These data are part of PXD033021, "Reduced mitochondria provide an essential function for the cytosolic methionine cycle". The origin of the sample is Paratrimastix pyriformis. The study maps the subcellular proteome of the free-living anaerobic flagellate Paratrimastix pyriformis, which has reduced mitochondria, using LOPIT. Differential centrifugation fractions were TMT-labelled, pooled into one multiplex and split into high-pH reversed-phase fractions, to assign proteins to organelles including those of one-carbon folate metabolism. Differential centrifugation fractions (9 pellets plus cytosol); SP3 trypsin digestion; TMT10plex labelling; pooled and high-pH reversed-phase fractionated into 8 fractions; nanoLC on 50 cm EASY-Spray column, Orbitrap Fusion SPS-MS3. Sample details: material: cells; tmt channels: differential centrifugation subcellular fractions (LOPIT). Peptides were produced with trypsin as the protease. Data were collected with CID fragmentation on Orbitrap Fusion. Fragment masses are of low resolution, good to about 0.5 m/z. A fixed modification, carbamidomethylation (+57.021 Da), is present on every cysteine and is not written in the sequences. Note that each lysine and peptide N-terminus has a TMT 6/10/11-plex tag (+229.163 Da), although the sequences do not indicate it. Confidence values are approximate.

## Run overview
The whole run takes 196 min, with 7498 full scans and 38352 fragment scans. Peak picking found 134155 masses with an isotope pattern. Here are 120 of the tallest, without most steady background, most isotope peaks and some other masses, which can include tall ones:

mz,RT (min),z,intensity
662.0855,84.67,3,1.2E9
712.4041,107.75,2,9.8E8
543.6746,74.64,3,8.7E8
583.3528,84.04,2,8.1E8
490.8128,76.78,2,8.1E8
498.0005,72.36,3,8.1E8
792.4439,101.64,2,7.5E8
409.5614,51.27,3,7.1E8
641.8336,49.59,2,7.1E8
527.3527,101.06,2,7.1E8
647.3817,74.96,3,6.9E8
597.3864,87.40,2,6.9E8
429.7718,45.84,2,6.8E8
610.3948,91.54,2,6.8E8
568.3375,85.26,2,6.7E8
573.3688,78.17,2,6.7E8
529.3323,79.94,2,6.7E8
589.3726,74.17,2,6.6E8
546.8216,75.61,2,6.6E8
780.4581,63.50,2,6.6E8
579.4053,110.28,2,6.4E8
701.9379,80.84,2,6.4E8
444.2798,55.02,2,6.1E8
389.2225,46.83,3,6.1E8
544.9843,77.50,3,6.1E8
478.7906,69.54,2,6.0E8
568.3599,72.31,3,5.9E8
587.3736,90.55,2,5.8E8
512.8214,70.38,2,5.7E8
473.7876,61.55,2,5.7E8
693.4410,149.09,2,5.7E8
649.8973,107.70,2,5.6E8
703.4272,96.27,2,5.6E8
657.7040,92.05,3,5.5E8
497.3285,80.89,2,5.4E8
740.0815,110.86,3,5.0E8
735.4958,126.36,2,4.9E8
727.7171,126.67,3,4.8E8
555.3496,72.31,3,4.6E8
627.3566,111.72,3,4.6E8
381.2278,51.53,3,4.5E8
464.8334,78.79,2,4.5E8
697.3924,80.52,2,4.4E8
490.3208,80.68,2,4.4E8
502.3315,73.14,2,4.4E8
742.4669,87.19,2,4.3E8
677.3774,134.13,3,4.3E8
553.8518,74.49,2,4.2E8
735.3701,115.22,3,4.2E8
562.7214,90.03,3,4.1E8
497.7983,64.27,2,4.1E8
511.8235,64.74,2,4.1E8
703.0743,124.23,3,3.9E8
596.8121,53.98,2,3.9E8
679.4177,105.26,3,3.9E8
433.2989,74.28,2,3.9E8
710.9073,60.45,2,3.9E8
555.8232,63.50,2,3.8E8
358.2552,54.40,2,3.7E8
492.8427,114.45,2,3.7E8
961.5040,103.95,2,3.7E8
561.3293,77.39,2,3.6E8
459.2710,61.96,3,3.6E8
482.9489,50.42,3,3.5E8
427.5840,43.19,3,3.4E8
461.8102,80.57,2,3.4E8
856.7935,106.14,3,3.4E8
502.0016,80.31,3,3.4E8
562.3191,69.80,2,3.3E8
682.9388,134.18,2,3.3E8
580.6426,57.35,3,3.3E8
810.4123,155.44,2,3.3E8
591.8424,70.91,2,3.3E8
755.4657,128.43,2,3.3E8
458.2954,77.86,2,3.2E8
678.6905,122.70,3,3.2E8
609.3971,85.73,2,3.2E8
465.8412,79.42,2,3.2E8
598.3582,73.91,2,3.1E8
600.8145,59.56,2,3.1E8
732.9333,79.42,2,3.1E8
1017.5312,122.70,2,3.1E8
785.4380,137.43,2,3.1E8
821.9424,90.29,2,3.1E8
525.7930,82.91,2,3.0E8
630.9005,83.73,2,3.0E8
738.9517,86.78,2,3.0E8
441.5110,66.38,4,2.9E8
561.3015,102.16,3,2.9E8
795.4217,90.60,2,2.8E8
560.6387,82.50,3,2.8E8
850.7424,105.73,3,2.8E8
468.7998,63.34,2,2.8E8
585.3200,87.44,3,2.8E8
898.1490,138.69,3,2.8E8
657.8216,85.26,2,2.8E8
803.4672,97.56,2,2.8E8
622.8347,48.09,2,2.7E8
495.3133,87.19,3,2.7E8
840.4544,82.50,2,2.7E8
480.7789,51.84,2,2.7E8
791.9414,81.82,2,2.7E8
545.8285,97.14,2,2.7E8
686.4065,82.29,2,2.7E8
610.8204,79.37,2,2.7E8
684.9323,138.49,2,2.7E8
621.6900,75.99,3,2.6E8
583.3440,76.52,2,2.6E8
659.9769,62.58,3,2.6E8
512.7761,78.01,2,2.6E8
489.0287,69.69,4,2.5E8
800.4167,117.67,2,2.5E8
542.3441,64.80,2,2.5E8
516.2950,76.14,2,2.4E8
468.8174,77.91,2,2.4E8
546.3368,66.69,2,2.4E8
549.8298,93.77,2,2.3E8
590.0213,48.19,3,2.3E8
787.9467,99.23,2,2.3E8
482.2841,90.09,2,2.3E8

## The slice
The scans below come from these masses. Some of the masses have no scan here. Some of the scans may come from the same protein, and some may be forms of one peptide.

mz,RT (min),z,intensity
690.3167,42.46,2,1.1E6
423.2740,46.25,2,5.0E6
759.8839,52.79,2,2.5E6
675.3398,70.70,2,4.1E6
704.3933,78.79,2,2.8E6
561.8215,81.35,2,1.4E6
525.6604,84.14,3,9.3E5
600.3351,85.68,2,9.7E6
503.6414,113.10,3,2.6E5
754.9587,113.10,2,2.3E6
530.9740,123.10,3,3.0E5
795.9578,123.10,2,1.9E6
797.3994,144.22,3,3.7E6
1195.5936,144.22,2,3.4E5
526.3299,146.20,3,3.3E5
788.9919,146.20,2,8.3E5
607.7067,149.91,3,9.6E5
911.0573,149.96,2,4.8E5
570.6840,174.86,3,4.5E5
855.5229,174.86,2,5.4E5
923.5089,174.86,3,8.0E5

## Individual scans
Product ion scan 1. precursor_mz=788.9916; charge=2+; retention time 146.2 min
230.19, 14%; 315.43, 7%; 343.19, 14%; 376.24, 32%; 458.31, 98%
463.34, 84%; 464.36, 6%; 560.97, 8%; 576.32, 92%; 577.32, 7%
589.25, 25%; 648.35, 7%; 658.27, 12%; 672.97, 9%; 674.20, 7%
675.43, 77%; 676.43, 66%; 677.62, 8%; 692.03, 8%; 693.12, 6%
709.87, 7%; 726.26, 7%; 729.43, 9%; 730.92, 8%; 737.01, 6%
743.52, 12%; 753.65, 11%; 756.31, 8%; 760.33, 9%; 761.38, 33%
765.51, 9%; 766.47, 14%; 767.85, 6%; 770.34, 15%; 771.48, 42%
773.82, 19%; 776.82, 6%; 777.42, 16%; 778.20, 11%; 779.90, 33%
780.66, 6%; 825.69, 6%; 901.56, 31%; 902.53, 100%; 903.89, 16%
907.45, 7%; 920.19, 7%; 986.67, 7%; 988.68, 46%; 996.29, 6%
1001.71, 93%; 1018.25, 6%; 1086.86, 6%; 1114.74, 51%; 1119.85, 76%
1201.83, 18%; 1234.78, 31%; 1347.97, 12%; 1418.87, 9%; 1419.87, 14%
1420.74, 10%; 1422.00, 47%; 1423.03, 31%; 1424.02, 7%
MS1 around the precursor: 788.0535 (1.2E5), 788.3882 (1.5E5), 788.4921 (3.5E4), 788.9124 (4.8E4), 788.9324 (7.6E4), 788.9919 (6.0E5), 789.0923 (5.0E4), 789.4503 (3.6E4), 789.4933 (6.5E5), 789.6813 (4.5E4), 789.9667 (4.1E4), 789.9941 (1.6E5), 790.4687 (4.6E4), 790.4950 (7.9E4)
Fragment ions: y1 = 376.24 | y2 = 463.34 | y3 = 576.32 | y4 = 675.43 | y6 = 901.56 | y7 = 988.68 | y8 = 1119.85 | y9 = 1234.78 | b1 = 343.19 | b2 = 458.31 | b3 = 589.25 | b6 = 902.53 | b7 = 1001.71 | b8 = 1114.74 | b9 = 1201.83 | b4-H2O = 658.27 | a1 = 315.43 | a4 = 648.35 | a8 = 1086.86 | b5-H2O or y5-NH3 = 771.48 | precursor-H2O++ = 779.90 | y2 M+1 = 464.36 | y3 M+1 = 577.32
Putative IDs:
* LDMSLLVISK [very high, 99%]
From: DNA polymerase (PAPYR_2300, A0ABQ8UT51)

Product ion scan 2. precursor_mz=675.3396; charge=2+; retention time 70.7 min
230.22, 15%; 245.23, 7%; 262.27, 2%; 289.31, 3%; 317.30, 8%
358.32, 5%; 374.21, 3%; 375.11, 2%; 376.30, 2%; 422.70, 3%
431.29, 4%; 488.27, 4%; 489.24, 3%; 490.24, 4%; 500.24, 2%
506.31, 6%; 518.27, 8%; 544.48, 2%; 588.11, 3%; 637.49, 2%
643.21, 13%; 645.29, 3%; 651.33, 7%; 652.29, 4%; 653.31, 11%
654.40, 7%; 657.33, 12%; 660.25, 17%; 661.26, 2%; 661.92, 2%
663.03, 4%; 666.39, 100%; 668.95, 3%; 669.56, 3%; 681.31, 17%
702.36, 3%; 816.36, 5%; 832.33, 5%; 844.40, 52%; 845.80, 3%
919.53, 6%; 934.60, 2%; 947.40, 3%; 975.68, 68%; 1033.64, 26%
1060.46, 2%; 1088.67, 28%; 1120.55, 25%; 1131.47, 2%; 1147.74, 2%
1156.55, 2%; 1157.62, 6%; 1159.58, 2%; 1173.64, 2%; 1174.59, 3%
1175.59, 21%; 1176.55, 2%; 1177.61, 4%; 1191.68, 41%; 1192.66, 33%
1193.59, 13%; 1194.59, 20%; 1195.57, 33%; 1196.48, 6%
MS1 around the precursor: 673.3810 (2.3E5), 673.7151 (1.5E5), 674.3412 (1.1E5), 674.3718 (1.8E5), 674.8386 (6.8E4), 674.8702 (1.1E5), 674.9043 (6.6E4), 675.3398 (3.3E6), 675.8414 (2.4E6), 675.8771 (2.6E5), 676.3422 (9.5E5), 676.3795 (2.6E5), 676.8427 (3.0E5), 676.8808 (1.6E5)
Fragment ions: y2 = 262.27 | y4 = 506.31 | y5 = 669.56 | y6 = 832.33 | y7 = 919.53 | y9 = 1033.64 | b1 = 317.30 | b2 = 374.21 | b3 = 431.29 | b4 = 518.27 | b5 = 681.31 | b6 = 844.40 | b7 = 975.68 | b8 = 1088.67 | b9 = 1175.59 | y2-NH3 = 245.23 | y3-NH3 = 358.32 | y4-H2O = 488.27 | y5-H2O = 651.33 | b9-H2O = 1157.62 | a1 = 289.31 | a4 = 490.24 | a5 = 653.31 | precursor-H2O++ = 666.39 | b9 M+1 = 1176.55
Putative IDs:
* SGGSYYMISR [very high, 99%]
From: Cation-chloride cotransporter (PAPYR_3333, A0ABQ8US18)

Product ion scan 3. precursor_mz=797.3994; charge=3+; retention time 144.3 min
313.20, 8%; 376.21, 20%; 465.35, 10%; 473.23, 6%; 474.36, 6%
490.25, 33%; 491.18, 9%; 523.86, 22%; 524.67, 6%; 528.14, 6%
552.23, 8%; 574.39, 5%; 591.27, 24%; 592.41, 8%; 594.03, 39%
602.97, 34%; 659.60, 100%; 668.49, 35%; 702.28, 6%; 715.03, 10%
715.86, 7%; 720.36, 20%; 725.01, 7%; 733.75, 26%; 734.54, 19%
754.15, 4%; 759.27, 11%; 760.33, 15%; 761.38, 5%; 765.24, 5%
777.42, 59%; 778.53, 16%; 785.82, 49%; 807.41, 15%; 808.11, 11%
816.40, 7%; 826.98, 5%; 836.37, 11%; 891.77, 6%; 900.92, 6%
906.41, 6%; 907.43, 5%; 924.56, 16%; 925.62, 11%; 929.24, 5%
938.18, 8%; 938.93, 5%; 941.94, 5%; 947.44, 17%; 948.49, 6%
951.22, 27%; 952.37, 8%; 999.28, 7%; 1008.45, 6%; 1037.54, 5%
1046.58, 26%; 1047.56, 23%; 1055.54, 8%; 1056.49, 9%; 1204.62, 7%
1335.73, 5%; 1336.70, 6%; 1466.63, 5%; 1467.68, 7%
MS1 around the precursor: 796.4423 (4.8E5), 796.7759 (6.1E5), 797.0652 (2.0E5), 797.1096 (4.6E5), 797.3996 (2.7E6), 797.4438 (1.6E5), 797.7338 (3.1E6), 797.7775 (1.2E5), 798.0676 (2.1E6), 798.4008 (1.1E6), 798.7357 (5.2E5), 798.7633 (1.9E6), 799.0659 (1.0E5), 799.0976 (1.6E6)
Fragment ions: y1 = 376.21 | y2 = 490.25 | y3 = 591.27 | y4 = 720.36 | y5 = 777.42 | y6 = 924.56 | y7 = 1055.54 | b6 = 816.40 | b7 = 947.44 | b8 = 1046.58 | b8++ = 523.86 | b9++ = 552.23 | b10 = 1204.62 | b10++ = 602.97 | b11 = 1335.73 | b11++ = 668.49 | b12 = 1466.63 | b12++ = 733.75 | b13++ = 807.41 | b14++ = 836.37 | b16++ = 951.22 | y2-NH3 = 473.23 | y4-H2O = 702.28 | y5-NH3 = 760.33 | y6-H2O = 906.41 | y7-H2O = 1037.54 | b11-H2O++ = 659.60 | b14-H2O++ = 826.98 | b16-H2O++ = 941.94 | b10-H2O++ or y8++ = 594.03 | y2 M+1 = 491.18 | y3 M+1 = 592.41 | y5-NH3 M+1 = 761.38 | y5 M+1 = 778.53 | y6 M+1 = 925.62 | b7 M+1 = 948.49
Putative IDs:
* DAEGLTMVGTMMFGETNK [very high, 99%]
From: Cation-chloride cotransporter (PAPYR_3333, A0ABQ8US18)

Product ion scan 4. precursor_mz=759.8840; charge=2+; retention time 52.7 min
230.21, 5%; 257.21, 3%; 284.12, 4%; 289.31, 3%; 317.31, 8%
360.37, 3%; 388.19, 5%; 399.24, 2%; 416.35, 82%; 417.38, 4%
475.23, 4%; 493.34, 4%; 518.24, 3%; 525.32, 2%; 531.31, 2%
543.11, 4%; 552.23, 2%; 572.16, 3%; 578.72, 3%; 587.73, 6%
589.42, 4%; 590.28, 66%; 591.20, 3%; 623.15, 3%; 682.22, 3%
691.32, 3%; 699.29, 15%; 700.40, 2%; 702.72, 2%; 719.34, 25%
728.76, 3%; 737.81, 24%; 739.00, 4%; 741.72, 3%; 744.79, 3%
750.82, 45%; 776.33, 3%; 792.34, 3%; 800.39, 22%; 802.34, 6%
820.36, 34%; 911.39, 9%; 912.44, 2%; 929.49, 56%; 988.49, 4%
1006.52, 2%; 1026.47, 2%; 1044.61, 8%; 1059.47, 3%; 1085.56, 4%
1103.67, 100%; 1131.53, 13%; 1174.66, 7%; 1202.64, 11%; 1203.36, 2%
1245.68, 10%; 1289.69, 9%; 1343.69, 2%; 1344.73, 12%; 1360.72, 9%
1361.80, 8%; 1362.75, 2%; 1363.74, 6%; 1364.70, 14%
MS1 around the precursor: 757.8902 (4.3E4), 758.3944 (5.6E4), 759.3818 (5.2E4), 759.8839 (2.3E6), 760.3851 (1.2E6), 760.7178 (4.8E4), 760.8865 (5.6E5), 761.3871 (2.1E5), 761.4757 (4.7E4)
Fragment ions: y4 = 416.35 | y5 = 531.31 | y7 = 699.29 | y8 = 800.39 | y9 = 929.49 | y10 = 1044.61 | y11 = 1131.53 | y12 = 1202.64 | b1 = 317.31 | b2 = 388.19 | b3 = 475.23 | b4 = 590.28 | b5 = 719.34 | b6 = 820.36 | b8 = 988.49 | b9 = 1103.67 | b10 = 1174.66 | b11 = 1245.68 | b12 = 1344.73 | y2-NH3 = 257.21 | y4-NH3 = 399.24 | y9-H2O = 911.39 | y10-H2O = 1026.47 | b6-H2O = 802.34 | b9-H2O = 1085.56 | a1 = 289.31 | a2 = 360.37 | a5 = 691.32 | precursor-H2O++ = 750.82 | y4 M+1 = 417.38 | b4 M+1 = 591.20 | y7 M+1 = 700.40
Putative IDs:
* SASDETPADAAVR [very high, 99%]
From: Cation-chloride cotransporter (PAPYR_3333, A0ABQ8US18)

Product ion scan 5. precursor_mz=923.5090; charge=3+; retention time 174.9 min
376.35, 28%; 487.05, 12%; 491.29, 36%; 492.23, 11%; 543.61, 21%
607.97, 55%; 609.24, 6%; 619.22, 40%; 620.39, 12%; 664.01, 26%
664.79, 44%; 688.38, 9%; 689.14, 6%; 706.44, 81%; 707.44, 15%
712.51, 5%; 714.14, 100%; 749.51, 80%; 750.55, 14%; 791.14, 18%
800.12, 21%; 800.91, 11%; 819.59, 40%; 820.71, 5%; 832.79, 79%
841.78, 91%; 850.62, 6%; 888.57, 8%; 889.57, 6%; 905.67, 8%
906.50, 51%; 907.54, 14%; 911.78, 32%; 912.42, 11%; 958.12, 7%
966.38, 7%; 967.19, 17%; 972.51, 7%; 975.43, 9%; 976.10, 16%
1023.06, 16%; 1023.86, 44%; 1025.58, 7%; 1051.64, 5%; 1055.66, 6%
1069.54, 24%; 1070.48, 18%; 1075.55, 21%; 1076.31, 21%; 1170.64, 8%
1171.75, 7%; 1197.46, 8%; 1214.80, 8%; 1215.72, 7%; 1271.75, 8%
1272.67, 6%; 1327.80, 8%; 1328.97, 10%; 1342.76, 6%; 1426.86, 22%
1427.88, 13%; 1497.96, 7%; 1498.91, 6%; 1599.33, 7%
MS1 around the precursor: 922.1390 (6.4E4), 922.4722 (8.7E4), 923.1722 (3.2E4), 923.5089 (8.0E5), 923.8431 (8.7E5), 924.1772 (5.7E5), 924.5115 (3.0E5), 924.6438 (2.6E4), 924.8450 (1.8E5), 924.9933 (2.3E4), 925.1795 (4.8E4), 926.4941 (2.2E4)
Fragment ions: y1 = 376.35 | y2 = 491.29 | y3 = 619.22 | y4 = 706.44 | y5 = 819.59 | y6 = 906.50 | y7 = 1069.54 | y8 = 1170.64 | y9 = 1271.75 | y10 = 1342.76 | b7 = 972.51 | b9 = 1214.80 | b9++ = 607.97 | b10 = 1327.80 | b10++ = 664.79 | b11 = 1426.86 | b11++ = 714.14 | b12 = 1497.96 | b12++ = 749.51 | b13++ = 800.12 | b14++ = 850.62 | b16++ = 975.43 | b18++ = 1075.55 | y4-H2O = 688.38 | y6-H2O = 888.57 | y7-H2O = 1051.64 | y11-H2O++ = 712.51 | b13-H2O++ = 791.14 | b17-H2O++ = 1023.06 | y2 M+1 = 492.23 | y3 M+1 = 620.39 | y4 M+1 = 707.44 | y5 M+1 = 820.71 | y6 M+1 = 907.54 | y7 M+1 = 1070.48 | b9 M+1 = 1215.72 | y9 M+1 = 1272.67 | b11 M+1 = 1427.88 | b12 M+1 = 1498.91
Putative IDs:
* NSTAQQLLELVATTYSLSQDK [very high, 99%]
From: ubiquitinyl hydrolase 1 (PAPYR_5347, A0ABQ8UNC9)

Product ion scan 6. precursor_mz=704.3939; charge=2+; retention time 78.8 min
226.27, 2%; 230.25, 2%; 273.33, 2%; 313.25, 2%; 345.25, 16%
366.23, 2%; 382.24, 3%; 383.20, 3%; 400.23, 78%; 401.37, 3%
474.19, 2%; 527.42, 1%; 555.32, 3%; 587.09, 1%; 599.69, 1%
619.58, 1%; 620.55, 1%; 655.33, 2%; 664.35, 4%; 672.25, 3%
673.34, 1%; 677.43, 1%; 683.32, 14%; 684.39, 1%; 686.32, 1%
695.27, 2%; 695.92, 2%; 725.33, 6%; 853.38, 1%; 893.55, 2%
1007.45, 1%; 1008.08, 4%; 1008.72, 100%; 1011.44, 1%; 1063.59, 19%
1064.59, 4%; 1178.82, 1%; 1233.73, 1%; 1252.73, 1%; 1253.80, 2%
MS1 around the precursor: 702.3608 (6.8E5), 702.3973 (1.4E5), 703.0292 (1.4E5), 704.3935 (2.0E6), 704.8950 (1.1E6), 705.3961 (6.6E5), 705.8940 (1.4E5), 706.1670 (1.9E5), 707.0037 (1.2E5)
Fragment ions: y3 = 400.23 | y6 = 725.33 | y9 = 1063.59 | b1 = 345.25 | b3 = 555.32 | b4 = 683.32 | b6 = 893.55 | b7 = 1008.72 | y3-H2O = 382.24 | y3-NH3 = 383.20 | y3 M+1 = 401.37 | b4 M+1 = 684.39 | y9 M+1 = 1064.59
Putative IDs:
* DPIQPIDPQR [very high, 99%]
From: DNA polymerase (PAPYR_2300, A0ABQ8UT51)

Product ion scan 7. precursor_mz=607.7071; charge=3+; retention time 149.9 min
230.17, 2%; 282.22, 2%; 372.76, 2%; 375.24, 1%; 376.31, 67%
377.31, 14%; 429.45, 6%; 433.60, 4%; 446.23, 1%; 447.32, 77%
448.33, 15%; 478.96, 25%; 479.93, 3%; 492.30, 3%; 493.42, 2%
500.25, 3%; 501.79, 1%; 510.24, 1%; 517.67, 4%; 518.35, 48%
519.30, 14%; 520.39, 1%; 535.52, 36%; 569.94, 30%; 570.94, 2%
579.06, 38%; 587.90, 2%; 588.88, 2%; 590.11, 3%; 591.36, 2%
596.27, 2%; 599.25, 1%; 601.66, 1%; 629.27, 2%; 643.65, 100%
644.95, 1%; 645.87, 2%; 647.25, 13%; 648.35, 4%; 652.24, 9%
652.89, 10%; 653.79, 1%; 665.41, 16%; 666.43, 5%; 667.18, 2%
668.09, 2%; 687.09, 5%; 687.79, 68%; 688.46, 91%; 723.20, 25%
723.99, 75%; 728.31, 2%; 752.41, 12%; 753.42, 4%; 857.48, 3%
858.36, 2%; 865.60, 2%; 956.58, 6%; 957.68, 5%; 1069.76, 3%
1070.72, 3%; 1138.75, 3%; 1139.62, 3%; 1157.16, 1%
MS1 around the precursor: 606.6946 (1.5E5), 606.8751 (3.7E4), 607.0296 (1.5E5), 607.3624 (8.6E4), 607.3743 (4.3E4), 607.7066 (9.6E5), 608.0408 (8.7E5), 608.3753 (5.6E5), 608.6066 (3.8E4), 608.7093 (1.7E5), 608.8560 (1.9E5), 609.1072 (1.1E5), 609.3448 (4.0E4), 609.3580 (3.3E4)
Fragment ions: y1 = 376.31 | y2 = 447.32 | y3 = 518.35 | y4 = 665.41 | y5 = 752.41 | y9++ = 587.90 | b4 = 647.25 | b5++ = 372.76 | b6 = 857.48 | b7 = 956.58 | b7++ = 478.96 | b8 = 1069.76 | b8++ = 535.52 | b9++ = 579.06 | b10++ = 652.24 | b11++ = 687.79 | b12++ = 723.20 | y3-H2O = 500.25 | b9-H2O = 1138.75 | b9-H2O++ = 569.94 | b10-H2O++ = 643.65 | y1 M+1 = 377.31 | y2 M+1 = 448.33 | y3 M+1 = 519.30 | y4 M+1 = 666.43 | y5 M+1 = 753.42 | b6 M+1 = 858.36
Putative IDs:
* NFGVPLVISFAAK [very high, 99%]
From: ubiquitinyl hydrolase 1 (PAPYR_5347, A0ABQ8UNC9)

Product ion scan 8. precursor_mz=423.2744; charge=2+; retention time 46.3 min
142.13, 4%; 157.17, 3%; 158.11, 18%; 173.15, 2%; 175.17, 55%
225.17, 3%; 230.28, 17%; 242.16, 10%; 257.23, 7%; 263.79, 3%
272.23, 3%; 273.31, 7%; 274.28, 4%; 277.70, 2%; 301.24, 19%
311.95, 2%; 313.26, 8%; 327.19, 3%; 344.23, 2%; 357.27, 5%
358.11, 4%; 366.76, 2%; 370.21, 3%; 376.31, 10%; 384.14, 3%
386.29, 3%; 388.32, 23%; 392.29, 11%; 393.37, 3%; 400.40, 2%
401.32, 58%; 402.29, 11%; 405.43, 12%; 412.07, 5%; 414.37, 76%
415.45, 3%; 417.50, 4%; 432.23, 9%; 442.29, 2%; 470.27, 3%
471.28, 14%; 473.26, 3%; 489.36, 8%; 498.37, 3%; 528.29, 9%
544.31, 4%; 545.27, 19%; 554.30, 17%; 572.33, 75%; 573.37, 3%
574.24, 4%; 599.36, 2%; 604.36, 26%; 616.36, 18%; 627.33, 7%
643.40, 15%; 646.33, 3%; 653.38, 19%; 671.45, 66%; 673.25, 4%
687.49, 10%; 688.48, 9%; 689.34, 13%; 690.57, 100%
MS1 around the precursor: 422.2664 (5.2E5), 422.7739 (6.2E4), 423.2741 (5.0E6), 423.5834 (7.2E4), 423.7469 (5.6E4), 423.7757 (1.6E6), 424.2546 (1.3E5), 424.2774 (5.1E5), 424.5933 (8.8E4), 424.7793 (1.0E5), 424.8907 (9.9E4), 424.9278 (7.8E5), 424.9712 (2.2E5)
Fragment ions: no ion series assigned
Putative IDs: unidentified

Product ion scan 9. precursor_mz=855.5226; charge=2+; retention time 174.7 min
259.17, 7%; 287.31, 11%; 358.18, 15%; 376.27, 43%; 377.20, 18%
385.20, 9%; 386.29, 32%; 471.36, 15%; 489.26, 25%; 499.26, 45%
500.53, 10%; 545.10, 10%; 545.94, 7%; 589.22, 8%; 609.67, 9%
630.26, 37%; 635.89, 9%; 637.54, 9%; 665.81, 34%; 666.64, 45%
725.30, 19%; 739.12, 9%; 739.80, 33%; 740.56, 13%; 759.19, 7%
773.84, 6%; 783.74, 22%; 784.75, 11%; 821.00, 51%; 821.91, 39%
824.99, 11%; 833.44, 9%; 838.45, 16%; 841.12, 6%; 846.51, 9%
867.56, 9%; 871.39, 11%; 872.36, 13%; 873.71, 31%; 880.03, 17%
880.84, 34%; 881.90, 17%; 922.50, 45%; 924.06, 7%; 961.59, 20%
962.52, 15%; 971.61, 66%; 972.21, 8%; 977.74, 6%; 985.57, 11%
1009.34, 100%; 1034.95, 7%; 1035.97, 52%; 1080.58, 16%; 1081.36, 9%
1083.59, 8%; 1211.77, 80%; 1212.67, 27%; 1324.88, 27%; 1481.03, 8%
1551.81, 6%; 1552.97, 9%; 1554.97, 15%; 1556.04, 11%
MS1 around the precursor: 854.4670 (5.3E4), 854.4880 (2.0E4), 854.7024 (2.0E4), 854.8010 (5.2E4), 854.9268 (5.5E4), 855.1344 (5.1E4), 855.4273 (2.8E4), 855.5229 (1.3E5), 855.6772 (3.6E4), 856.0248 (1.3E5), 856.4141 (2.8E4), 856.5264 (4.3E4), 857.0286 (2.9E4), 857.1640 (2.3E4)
Fragment ions: y6 = 630.26 | y7 = 759.19 | y8 = 872.36 | y9 = 985.57 | y11 = 1211.77 | y12 = 1324.88 | b1 = 287.31 | b2 = 386.29 | b3 = 499.26 | b5 = 725.30 | b6 = 838.45 | b8 = 1080.58 | a1 = 259.17 | a2 = 358.18 | a3 = 471.36 | precursor-H2O++ = 846.51 | y11 M+1 = 1212.67
Putative IDs:
* GVLPEILEGLLTAR [very high, 99%]
From: DNA polymerase (PAPYR_2300, A0ABQ8UT51)

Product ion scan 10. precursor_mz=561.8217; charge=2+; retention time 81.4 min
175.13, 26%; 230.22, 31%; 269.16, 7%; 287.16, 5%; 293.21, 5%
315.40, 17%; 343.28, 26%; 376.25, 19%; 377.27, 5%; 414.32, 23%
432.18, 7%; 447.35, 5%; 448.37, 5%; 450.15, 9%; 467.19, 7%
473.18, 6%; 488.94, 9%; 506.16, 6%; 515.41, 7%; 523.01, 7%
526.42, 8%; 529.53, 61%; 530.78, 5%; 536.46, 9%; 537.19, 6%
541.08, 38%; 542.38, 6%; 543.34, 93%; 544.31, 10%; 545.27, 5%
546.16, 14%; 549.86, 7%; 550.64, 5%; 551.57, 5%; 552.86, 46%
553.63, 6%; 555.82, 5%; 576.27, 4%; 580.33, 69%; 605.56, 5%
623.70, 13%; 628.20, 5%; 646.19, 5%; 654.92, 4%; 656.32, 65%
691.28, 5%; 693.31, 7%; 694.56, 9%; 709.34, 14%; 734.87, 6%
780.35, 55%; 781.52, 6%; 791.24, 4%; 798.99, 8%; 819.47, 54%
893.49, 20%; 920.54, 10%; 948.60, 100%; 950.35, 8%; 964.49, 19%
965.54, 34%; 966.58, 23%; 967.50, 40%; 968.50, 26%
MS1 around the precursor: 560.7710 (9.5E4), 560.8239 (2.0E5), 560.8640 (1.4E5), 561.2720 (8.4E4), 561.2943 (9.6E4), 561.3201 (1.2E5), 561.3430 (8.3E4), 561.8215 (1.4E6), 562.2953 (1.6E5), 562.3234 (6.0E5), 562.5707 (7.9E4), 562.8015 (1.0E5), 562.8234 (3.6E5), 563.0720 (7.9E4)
Fragment ions: y1 = 175.13 | y3 = 467.19 | y4 = 580.33 | y5 = 709.34 | y6 = 780.35 | b1 = 343.28 | b2 = 414.32 | b3 = 543.34 | b4 = 656.32 | b5 = 819.47 | b6 = 948.60 | y2-NH3 = 287.16 | y3-NH3 = 450.15 | y5-H2O = 691.28 | a1 = 315.40 | a3 = 515.41 | a6 = 920.54 | precursor-H2O++ = 552.86 | b3 M+1 = 544.31 | y6 M+1 = 781.52
Putative IDs:
* LAEIYER [very high, 99%]
From: Dynein-1-alpha heavy chain (PAPYR_6141, A0ABQ8UIC2)

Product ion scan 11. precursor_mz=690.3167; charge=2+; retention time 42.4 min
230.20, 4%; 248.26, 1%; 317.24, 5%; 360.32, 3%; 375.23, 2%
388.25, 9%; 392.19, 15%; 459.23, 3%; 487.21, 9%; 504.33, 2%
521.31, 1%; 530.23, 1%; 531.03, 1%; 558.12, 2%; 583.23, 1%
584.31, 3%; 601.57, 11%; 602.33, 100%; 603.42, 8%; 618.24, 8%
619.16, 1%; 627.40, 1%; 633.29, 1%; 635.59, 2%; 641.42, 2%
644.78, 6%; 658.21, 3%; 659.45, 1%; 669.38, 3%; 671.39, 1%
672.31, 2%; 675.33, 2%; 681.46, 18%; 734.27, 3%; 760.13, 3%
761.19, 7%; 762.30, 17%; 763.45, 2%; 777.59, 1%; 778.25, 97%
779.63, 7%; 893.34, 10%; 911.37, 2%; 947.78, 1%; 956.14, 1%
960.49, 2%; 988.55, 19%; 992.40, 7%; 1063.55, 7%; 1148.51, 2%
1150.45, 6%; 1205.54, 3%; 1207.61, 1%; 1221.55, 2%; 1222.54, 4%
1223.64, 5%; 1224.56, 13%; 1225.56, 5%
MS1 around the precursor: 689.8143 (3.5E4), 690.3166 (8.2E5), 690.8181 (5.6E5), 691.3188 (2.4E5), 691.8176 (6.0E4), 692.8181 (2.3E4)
Fragment ions: y3 = 392.19 | y5 = 618.24 | y6 = 778.25 | y7 = 893.34 | y8 = 992.40 | y9 = 1063.55 | b1 = 317.24 | b2 = 388.25 | b3 = 487.21 | b4 = 602.33 | b5 = 762.30 | b7 = 988.55 | b8 = 1148.51 | b9 = 1205.54 | y3-NH3 = 375.23 | y4-NH3 = 504.33 | y6-NH3 = 761.19 | b4-H2O = 584.31 | a2 = 360.32 | a3 = 459.23 | a7 = 960.49 | precursor-H2O++ = 681.46 | b4 M+1 = 603.42 | y5 M+1 = 619.16 | b5 M+1 = 763.45
Putative IDs:
* SAVDCPECGR [very high, 99%]
From: ubiquitinyl hydrolase 1 (PAPYR_5347, A0ABQ8UNC9)

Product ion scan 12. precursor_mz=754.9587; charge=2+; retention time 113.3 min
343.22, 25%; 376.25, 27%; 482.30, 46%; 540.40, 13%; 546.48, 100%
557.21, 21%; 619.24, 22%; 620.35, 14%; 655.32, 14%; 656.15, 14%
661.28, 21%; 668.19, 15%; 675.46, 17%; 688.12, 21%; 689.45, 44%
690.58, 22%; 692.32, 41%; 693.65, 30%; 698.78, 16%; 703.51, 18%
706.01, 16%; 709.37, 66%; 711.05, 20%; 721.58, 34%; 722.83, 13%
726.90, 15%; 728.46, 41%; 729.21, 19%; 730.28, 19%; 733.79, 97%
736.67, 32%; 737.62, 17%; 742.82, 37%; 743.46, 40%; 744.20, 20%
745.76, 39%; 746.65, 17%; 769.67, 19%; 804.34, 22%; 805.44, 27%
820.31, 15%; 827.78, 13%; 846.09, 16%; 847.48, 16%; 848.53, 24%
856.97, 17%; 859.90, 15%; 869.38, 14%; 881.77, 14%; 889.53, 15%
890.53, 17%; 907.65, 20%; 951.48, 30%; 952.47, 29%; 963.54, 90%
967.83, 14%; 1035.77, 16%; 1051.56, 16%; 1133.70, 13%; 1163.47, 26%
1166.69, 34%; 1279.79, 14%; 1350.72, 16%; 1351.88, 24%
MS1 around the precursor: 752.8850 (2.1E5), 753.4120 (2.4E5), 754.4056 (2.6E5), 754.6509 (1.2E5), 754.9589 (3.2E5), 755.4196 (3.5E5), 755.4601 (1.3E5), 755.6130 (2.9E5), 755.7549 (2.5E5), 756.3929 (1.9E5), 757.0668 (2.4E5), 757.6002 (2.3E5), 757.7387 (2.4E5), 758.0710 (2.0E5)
Fragment ions: y1 = 376.25 | y3 = 546.48 | y4 = 661.28 | y6 = 907.65 | y9 = 1166.69 | b1 = 343.22 | b6 = 848.53 | b7 = 963.54 | b9 = 1133.70 | y5-NH3 = 743.46 | y6-H2O = 889.53 | y6-NH3 = 890.53 | precursor-H2O++ = 745.76
Putative IDs:
* IASTFVDGIK [high, 95%]
From: Cation-chloride cotransporter (PAPYR_3333, A0ABQ8US18)

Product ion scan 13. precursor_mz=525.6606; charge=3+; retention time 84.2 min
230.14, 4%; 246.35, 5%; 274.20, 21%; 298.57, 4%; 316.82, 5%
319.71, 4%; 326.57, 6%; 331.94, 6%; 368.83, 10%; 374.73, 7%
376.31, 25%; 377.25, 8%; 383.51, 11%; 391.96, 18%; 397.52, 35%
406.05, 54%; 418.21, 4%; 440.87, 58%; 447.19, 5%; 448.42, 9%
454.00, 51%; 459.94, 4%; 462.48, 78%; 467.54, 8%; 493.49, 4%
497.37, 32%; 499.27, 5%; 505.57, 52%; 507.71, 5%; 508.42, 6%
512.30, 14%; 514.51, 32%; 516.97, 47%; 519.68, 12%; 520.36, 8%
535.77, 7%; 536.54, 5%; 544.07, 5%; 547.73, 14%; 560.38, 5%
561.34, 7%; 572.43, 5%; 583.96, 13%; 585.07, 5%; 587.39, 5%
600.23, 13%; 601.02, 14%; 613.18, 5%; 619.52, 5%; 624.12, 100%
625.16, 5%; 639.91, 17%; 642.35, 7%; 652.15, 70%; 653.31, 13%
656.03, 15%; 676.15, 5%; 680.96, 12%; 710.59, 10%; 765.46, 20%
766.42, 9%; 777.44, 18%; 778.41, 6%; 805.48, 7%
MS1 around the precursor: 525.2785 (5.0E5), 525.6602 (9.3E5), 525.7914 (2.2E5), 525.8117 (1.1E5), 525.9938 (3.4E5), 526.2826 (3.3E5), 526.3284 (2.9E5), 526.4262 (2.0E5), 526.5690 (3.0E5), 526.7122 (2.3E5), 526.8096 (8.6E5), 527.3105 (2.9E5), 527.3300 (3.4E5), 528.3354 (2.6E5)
Fragment ions: no ion series assigned
Putative IDs: unassigned

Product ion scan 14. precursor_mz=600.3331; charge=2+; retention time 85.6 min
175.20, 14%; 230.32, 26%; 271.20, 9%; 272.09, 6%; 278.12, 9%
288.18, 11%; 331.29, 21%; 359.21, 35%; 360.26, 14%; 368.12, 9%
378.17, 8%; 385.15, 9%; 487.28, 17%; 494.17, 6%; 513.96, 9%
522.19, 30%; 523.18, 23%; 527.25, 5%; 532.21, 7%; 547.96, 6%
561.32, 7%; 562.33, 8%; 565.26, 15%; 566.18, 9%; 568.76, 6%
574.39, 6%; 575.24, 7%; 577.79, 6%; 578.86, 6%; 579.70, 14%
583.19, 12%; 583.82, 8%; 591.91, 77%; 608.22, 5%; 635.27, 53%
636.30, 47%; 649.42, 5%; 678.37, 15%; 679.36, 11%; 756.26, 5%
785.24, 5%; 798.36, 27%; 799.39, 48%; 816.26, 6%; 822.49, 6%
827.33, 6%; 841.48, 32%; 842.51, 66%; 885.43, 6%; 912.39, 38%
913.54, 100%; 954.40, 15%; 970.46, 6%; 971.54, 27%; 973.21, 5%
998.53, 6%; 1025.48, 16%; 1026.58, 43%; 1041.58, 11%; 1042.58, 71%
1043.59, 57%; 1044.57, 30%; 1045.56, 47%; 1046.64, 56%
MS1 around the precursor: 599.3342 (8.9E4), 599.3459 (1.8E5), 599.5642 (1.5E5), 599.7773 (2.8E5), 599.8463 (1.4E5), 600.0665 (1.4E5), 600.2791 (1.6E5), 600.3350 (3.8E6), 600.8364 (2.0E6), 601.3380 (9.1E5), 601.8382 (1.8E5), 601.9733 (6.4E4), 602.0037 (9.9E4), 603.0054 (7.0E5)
Fragment ions: y1 = 175.20 | y2 = 288.18 | y4 = 565.26 | y5 = 678.37 | y6 = 841.48 | b1 = 359.21 | b2 = 522.19 | b3 = 635.27 | b4 = 798.36 | b5 = 912.39 | b6 = 1025.48 | y2-NH3 = 271.20 | y3-NH3 = 385.15 | a2 = 494.17
Putative IDs:
* EYLYNLR [very high, 99%]
From: Cation-chloride cotransporter (PAPYR_3333, A0ABQ8US18)

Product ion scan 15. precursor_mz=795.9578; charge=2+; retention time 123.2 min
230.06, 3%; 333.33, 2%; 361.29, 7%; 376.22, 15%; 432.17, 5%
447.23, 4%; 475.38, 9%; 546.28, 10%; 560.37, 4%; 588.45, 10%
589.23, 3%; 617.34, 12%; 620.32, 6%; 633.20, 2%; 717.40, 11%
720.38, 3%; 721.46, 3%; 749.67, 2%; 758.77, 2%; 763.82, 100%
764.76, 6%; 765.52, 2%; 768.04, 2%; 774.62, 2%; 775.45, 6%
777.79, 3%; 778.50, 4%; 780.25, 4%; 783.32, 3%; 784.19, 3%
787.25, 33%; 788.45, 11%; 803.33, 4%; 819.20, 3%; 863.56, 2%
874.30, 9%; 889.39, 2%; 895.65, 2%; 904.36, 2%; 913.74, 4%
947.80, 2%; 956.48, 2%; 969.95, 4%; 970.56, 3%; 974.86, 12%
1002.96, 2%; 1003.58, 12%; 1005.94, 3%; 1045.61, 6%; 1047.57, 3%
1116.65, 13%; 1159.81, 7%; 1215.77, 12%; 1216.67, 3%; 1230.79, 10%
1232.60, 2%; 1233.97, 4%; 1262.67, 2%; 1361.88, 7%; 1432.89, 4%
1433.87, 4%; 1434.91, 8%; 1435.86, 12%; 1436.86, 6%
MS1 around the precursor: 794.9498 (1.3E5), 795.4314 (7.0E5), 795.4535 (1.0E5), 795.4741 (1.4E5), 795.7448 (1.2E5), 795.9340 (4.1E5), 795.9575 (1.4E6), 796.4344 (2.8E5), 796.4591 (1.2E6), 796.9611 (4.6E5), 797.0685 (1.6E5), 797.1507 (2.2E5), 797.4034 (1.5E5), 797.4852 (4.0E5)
Fragment ions: y1 = 376.22 | y2 = 475.38 | y3 = 588.45 | y4 = 717.40 | y6 = 974.86 | y7 = 1045.61 | y8 = 1159.81 | y9 = 1230.79 | b1 = 361.29 | b2 = 432.17 | b3 = 546.28 | b4 = 617.34 | b5 = 803.33 | b6 = 874.30 | b7 = 1003.58 | b8 = 1116.65 | b9 = 1215.77 | y6-H2O = 956.48 | a1 = 333.33 | a5 = 775.45 | precursor-H2O++ = 787.25 | b9 M+1 = 1216.67
Putative IDs:
* MANAWAELVK [very high, 99%]
From: ubiquitinyl hydrolase 1 (PAPYR_5347, A0ABQ8UNC9)

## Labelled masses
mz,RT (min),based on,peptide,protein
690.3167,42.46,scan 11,SAVDCPECGR,ubiquitinyl hydrolase 1 (A0ABQ8UNC9)
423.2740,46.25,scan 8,unassigned,-
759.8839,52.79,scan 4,SASDETPADAAVR,Cation-chloride cotransporter (A0ABQ8US18)
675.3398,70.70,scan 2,SGGSYYMISR,Cation-chloride cotransporter (A0ABQ8US18)
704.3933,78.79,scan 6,DPIQPIDPQR,DNA polymerase (A0ABQ8UT51)
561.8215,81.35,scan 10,LAEIYER,Dynein-1-alpha heavy chain (A0ABQ8UIC2)
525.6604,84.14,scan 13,unassigned,-
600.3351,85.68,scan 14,EYLYNLR,Cation-chloride cotransporter (A0ABQ8US18)
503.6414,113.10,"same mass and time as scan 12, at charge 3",IASTFVDGIK,Cation-chloride cotransporter (A0ABQ8US18)
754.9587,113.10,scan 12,IASTFVDGIK,Cation-chloride cotransporter (A0ABQ8US18)
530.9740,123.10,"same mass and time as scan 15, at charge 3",MANAWAELVK,ubiquitinyl hydrolase 1 (A0ABQ8UNC9)
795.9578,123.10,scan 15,MANAWAELVK,ubiquitinyl hydrolase 1 (A0ABQ8UNC9)
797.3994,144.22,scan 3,DAEGLTMVGTMMFGETNK,Cation-chloride cotransporter (A0ABQ8US18)
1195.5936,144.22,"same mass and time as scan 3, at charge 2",DAEGLTMVGTMMFGETNK,Cation-chloride cotransporter (A0ABQ8US18)
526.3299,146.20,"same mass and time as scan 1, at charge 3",LDMSLLVISK,DNA polymerase (A0ABQ8UT51)
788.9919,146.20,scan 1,LDMSLLVISK,DNA polymerase (A0ABQ8UT51)
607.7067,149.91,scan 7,NFGVPLVISFAAK,ubiquitinyl hydrolase 1 (A0ABQ8UNC9)
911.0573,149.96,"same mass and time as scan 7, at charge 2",NFGVPLVISFAAK,ubiquitinyl hydrolase 1 (A0ABQ8UNC9)
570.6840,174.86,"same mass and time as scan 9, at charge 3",GVLPEILEGLLTAR,DNA polymerase (A0ABQ8UT51)
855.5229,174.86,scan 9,GVLPEILEGLLTAR,DNA polymerase (A0ABQ8UT51)
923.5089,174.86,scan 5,NSTAQQLLELVATTYSLSQDK,ubiquitinyl hydrolase 1 (A0ABQ8UNC9)

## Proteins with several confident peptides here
- Scans 1, 6 and 9: 3 peptides of DNA polymerase (PAPYR_2300, A0ABQ8UT51). These scans cover residues 36-45, 632-645 and 853-862 of its 1203 residues.
- Scans 2, 3, 4, 12 and 14: 5 peptides of Cation-chloride cotransporter (PAPYR_3333, A0ABQ8US18). These scans cover residues 121-130, 624-641, 742-751, 854-860 and 1110-1122 of its 1192 residues.
- Scans 5, 7, 11 and 15: 4 peptides of ubiquitinyl hydrolase 1 (PAPYR_5347, A0ABQ8UNC9). These scans cover residues 158-178, 402-411, 508-517 and 679-691 of its 1055 residues.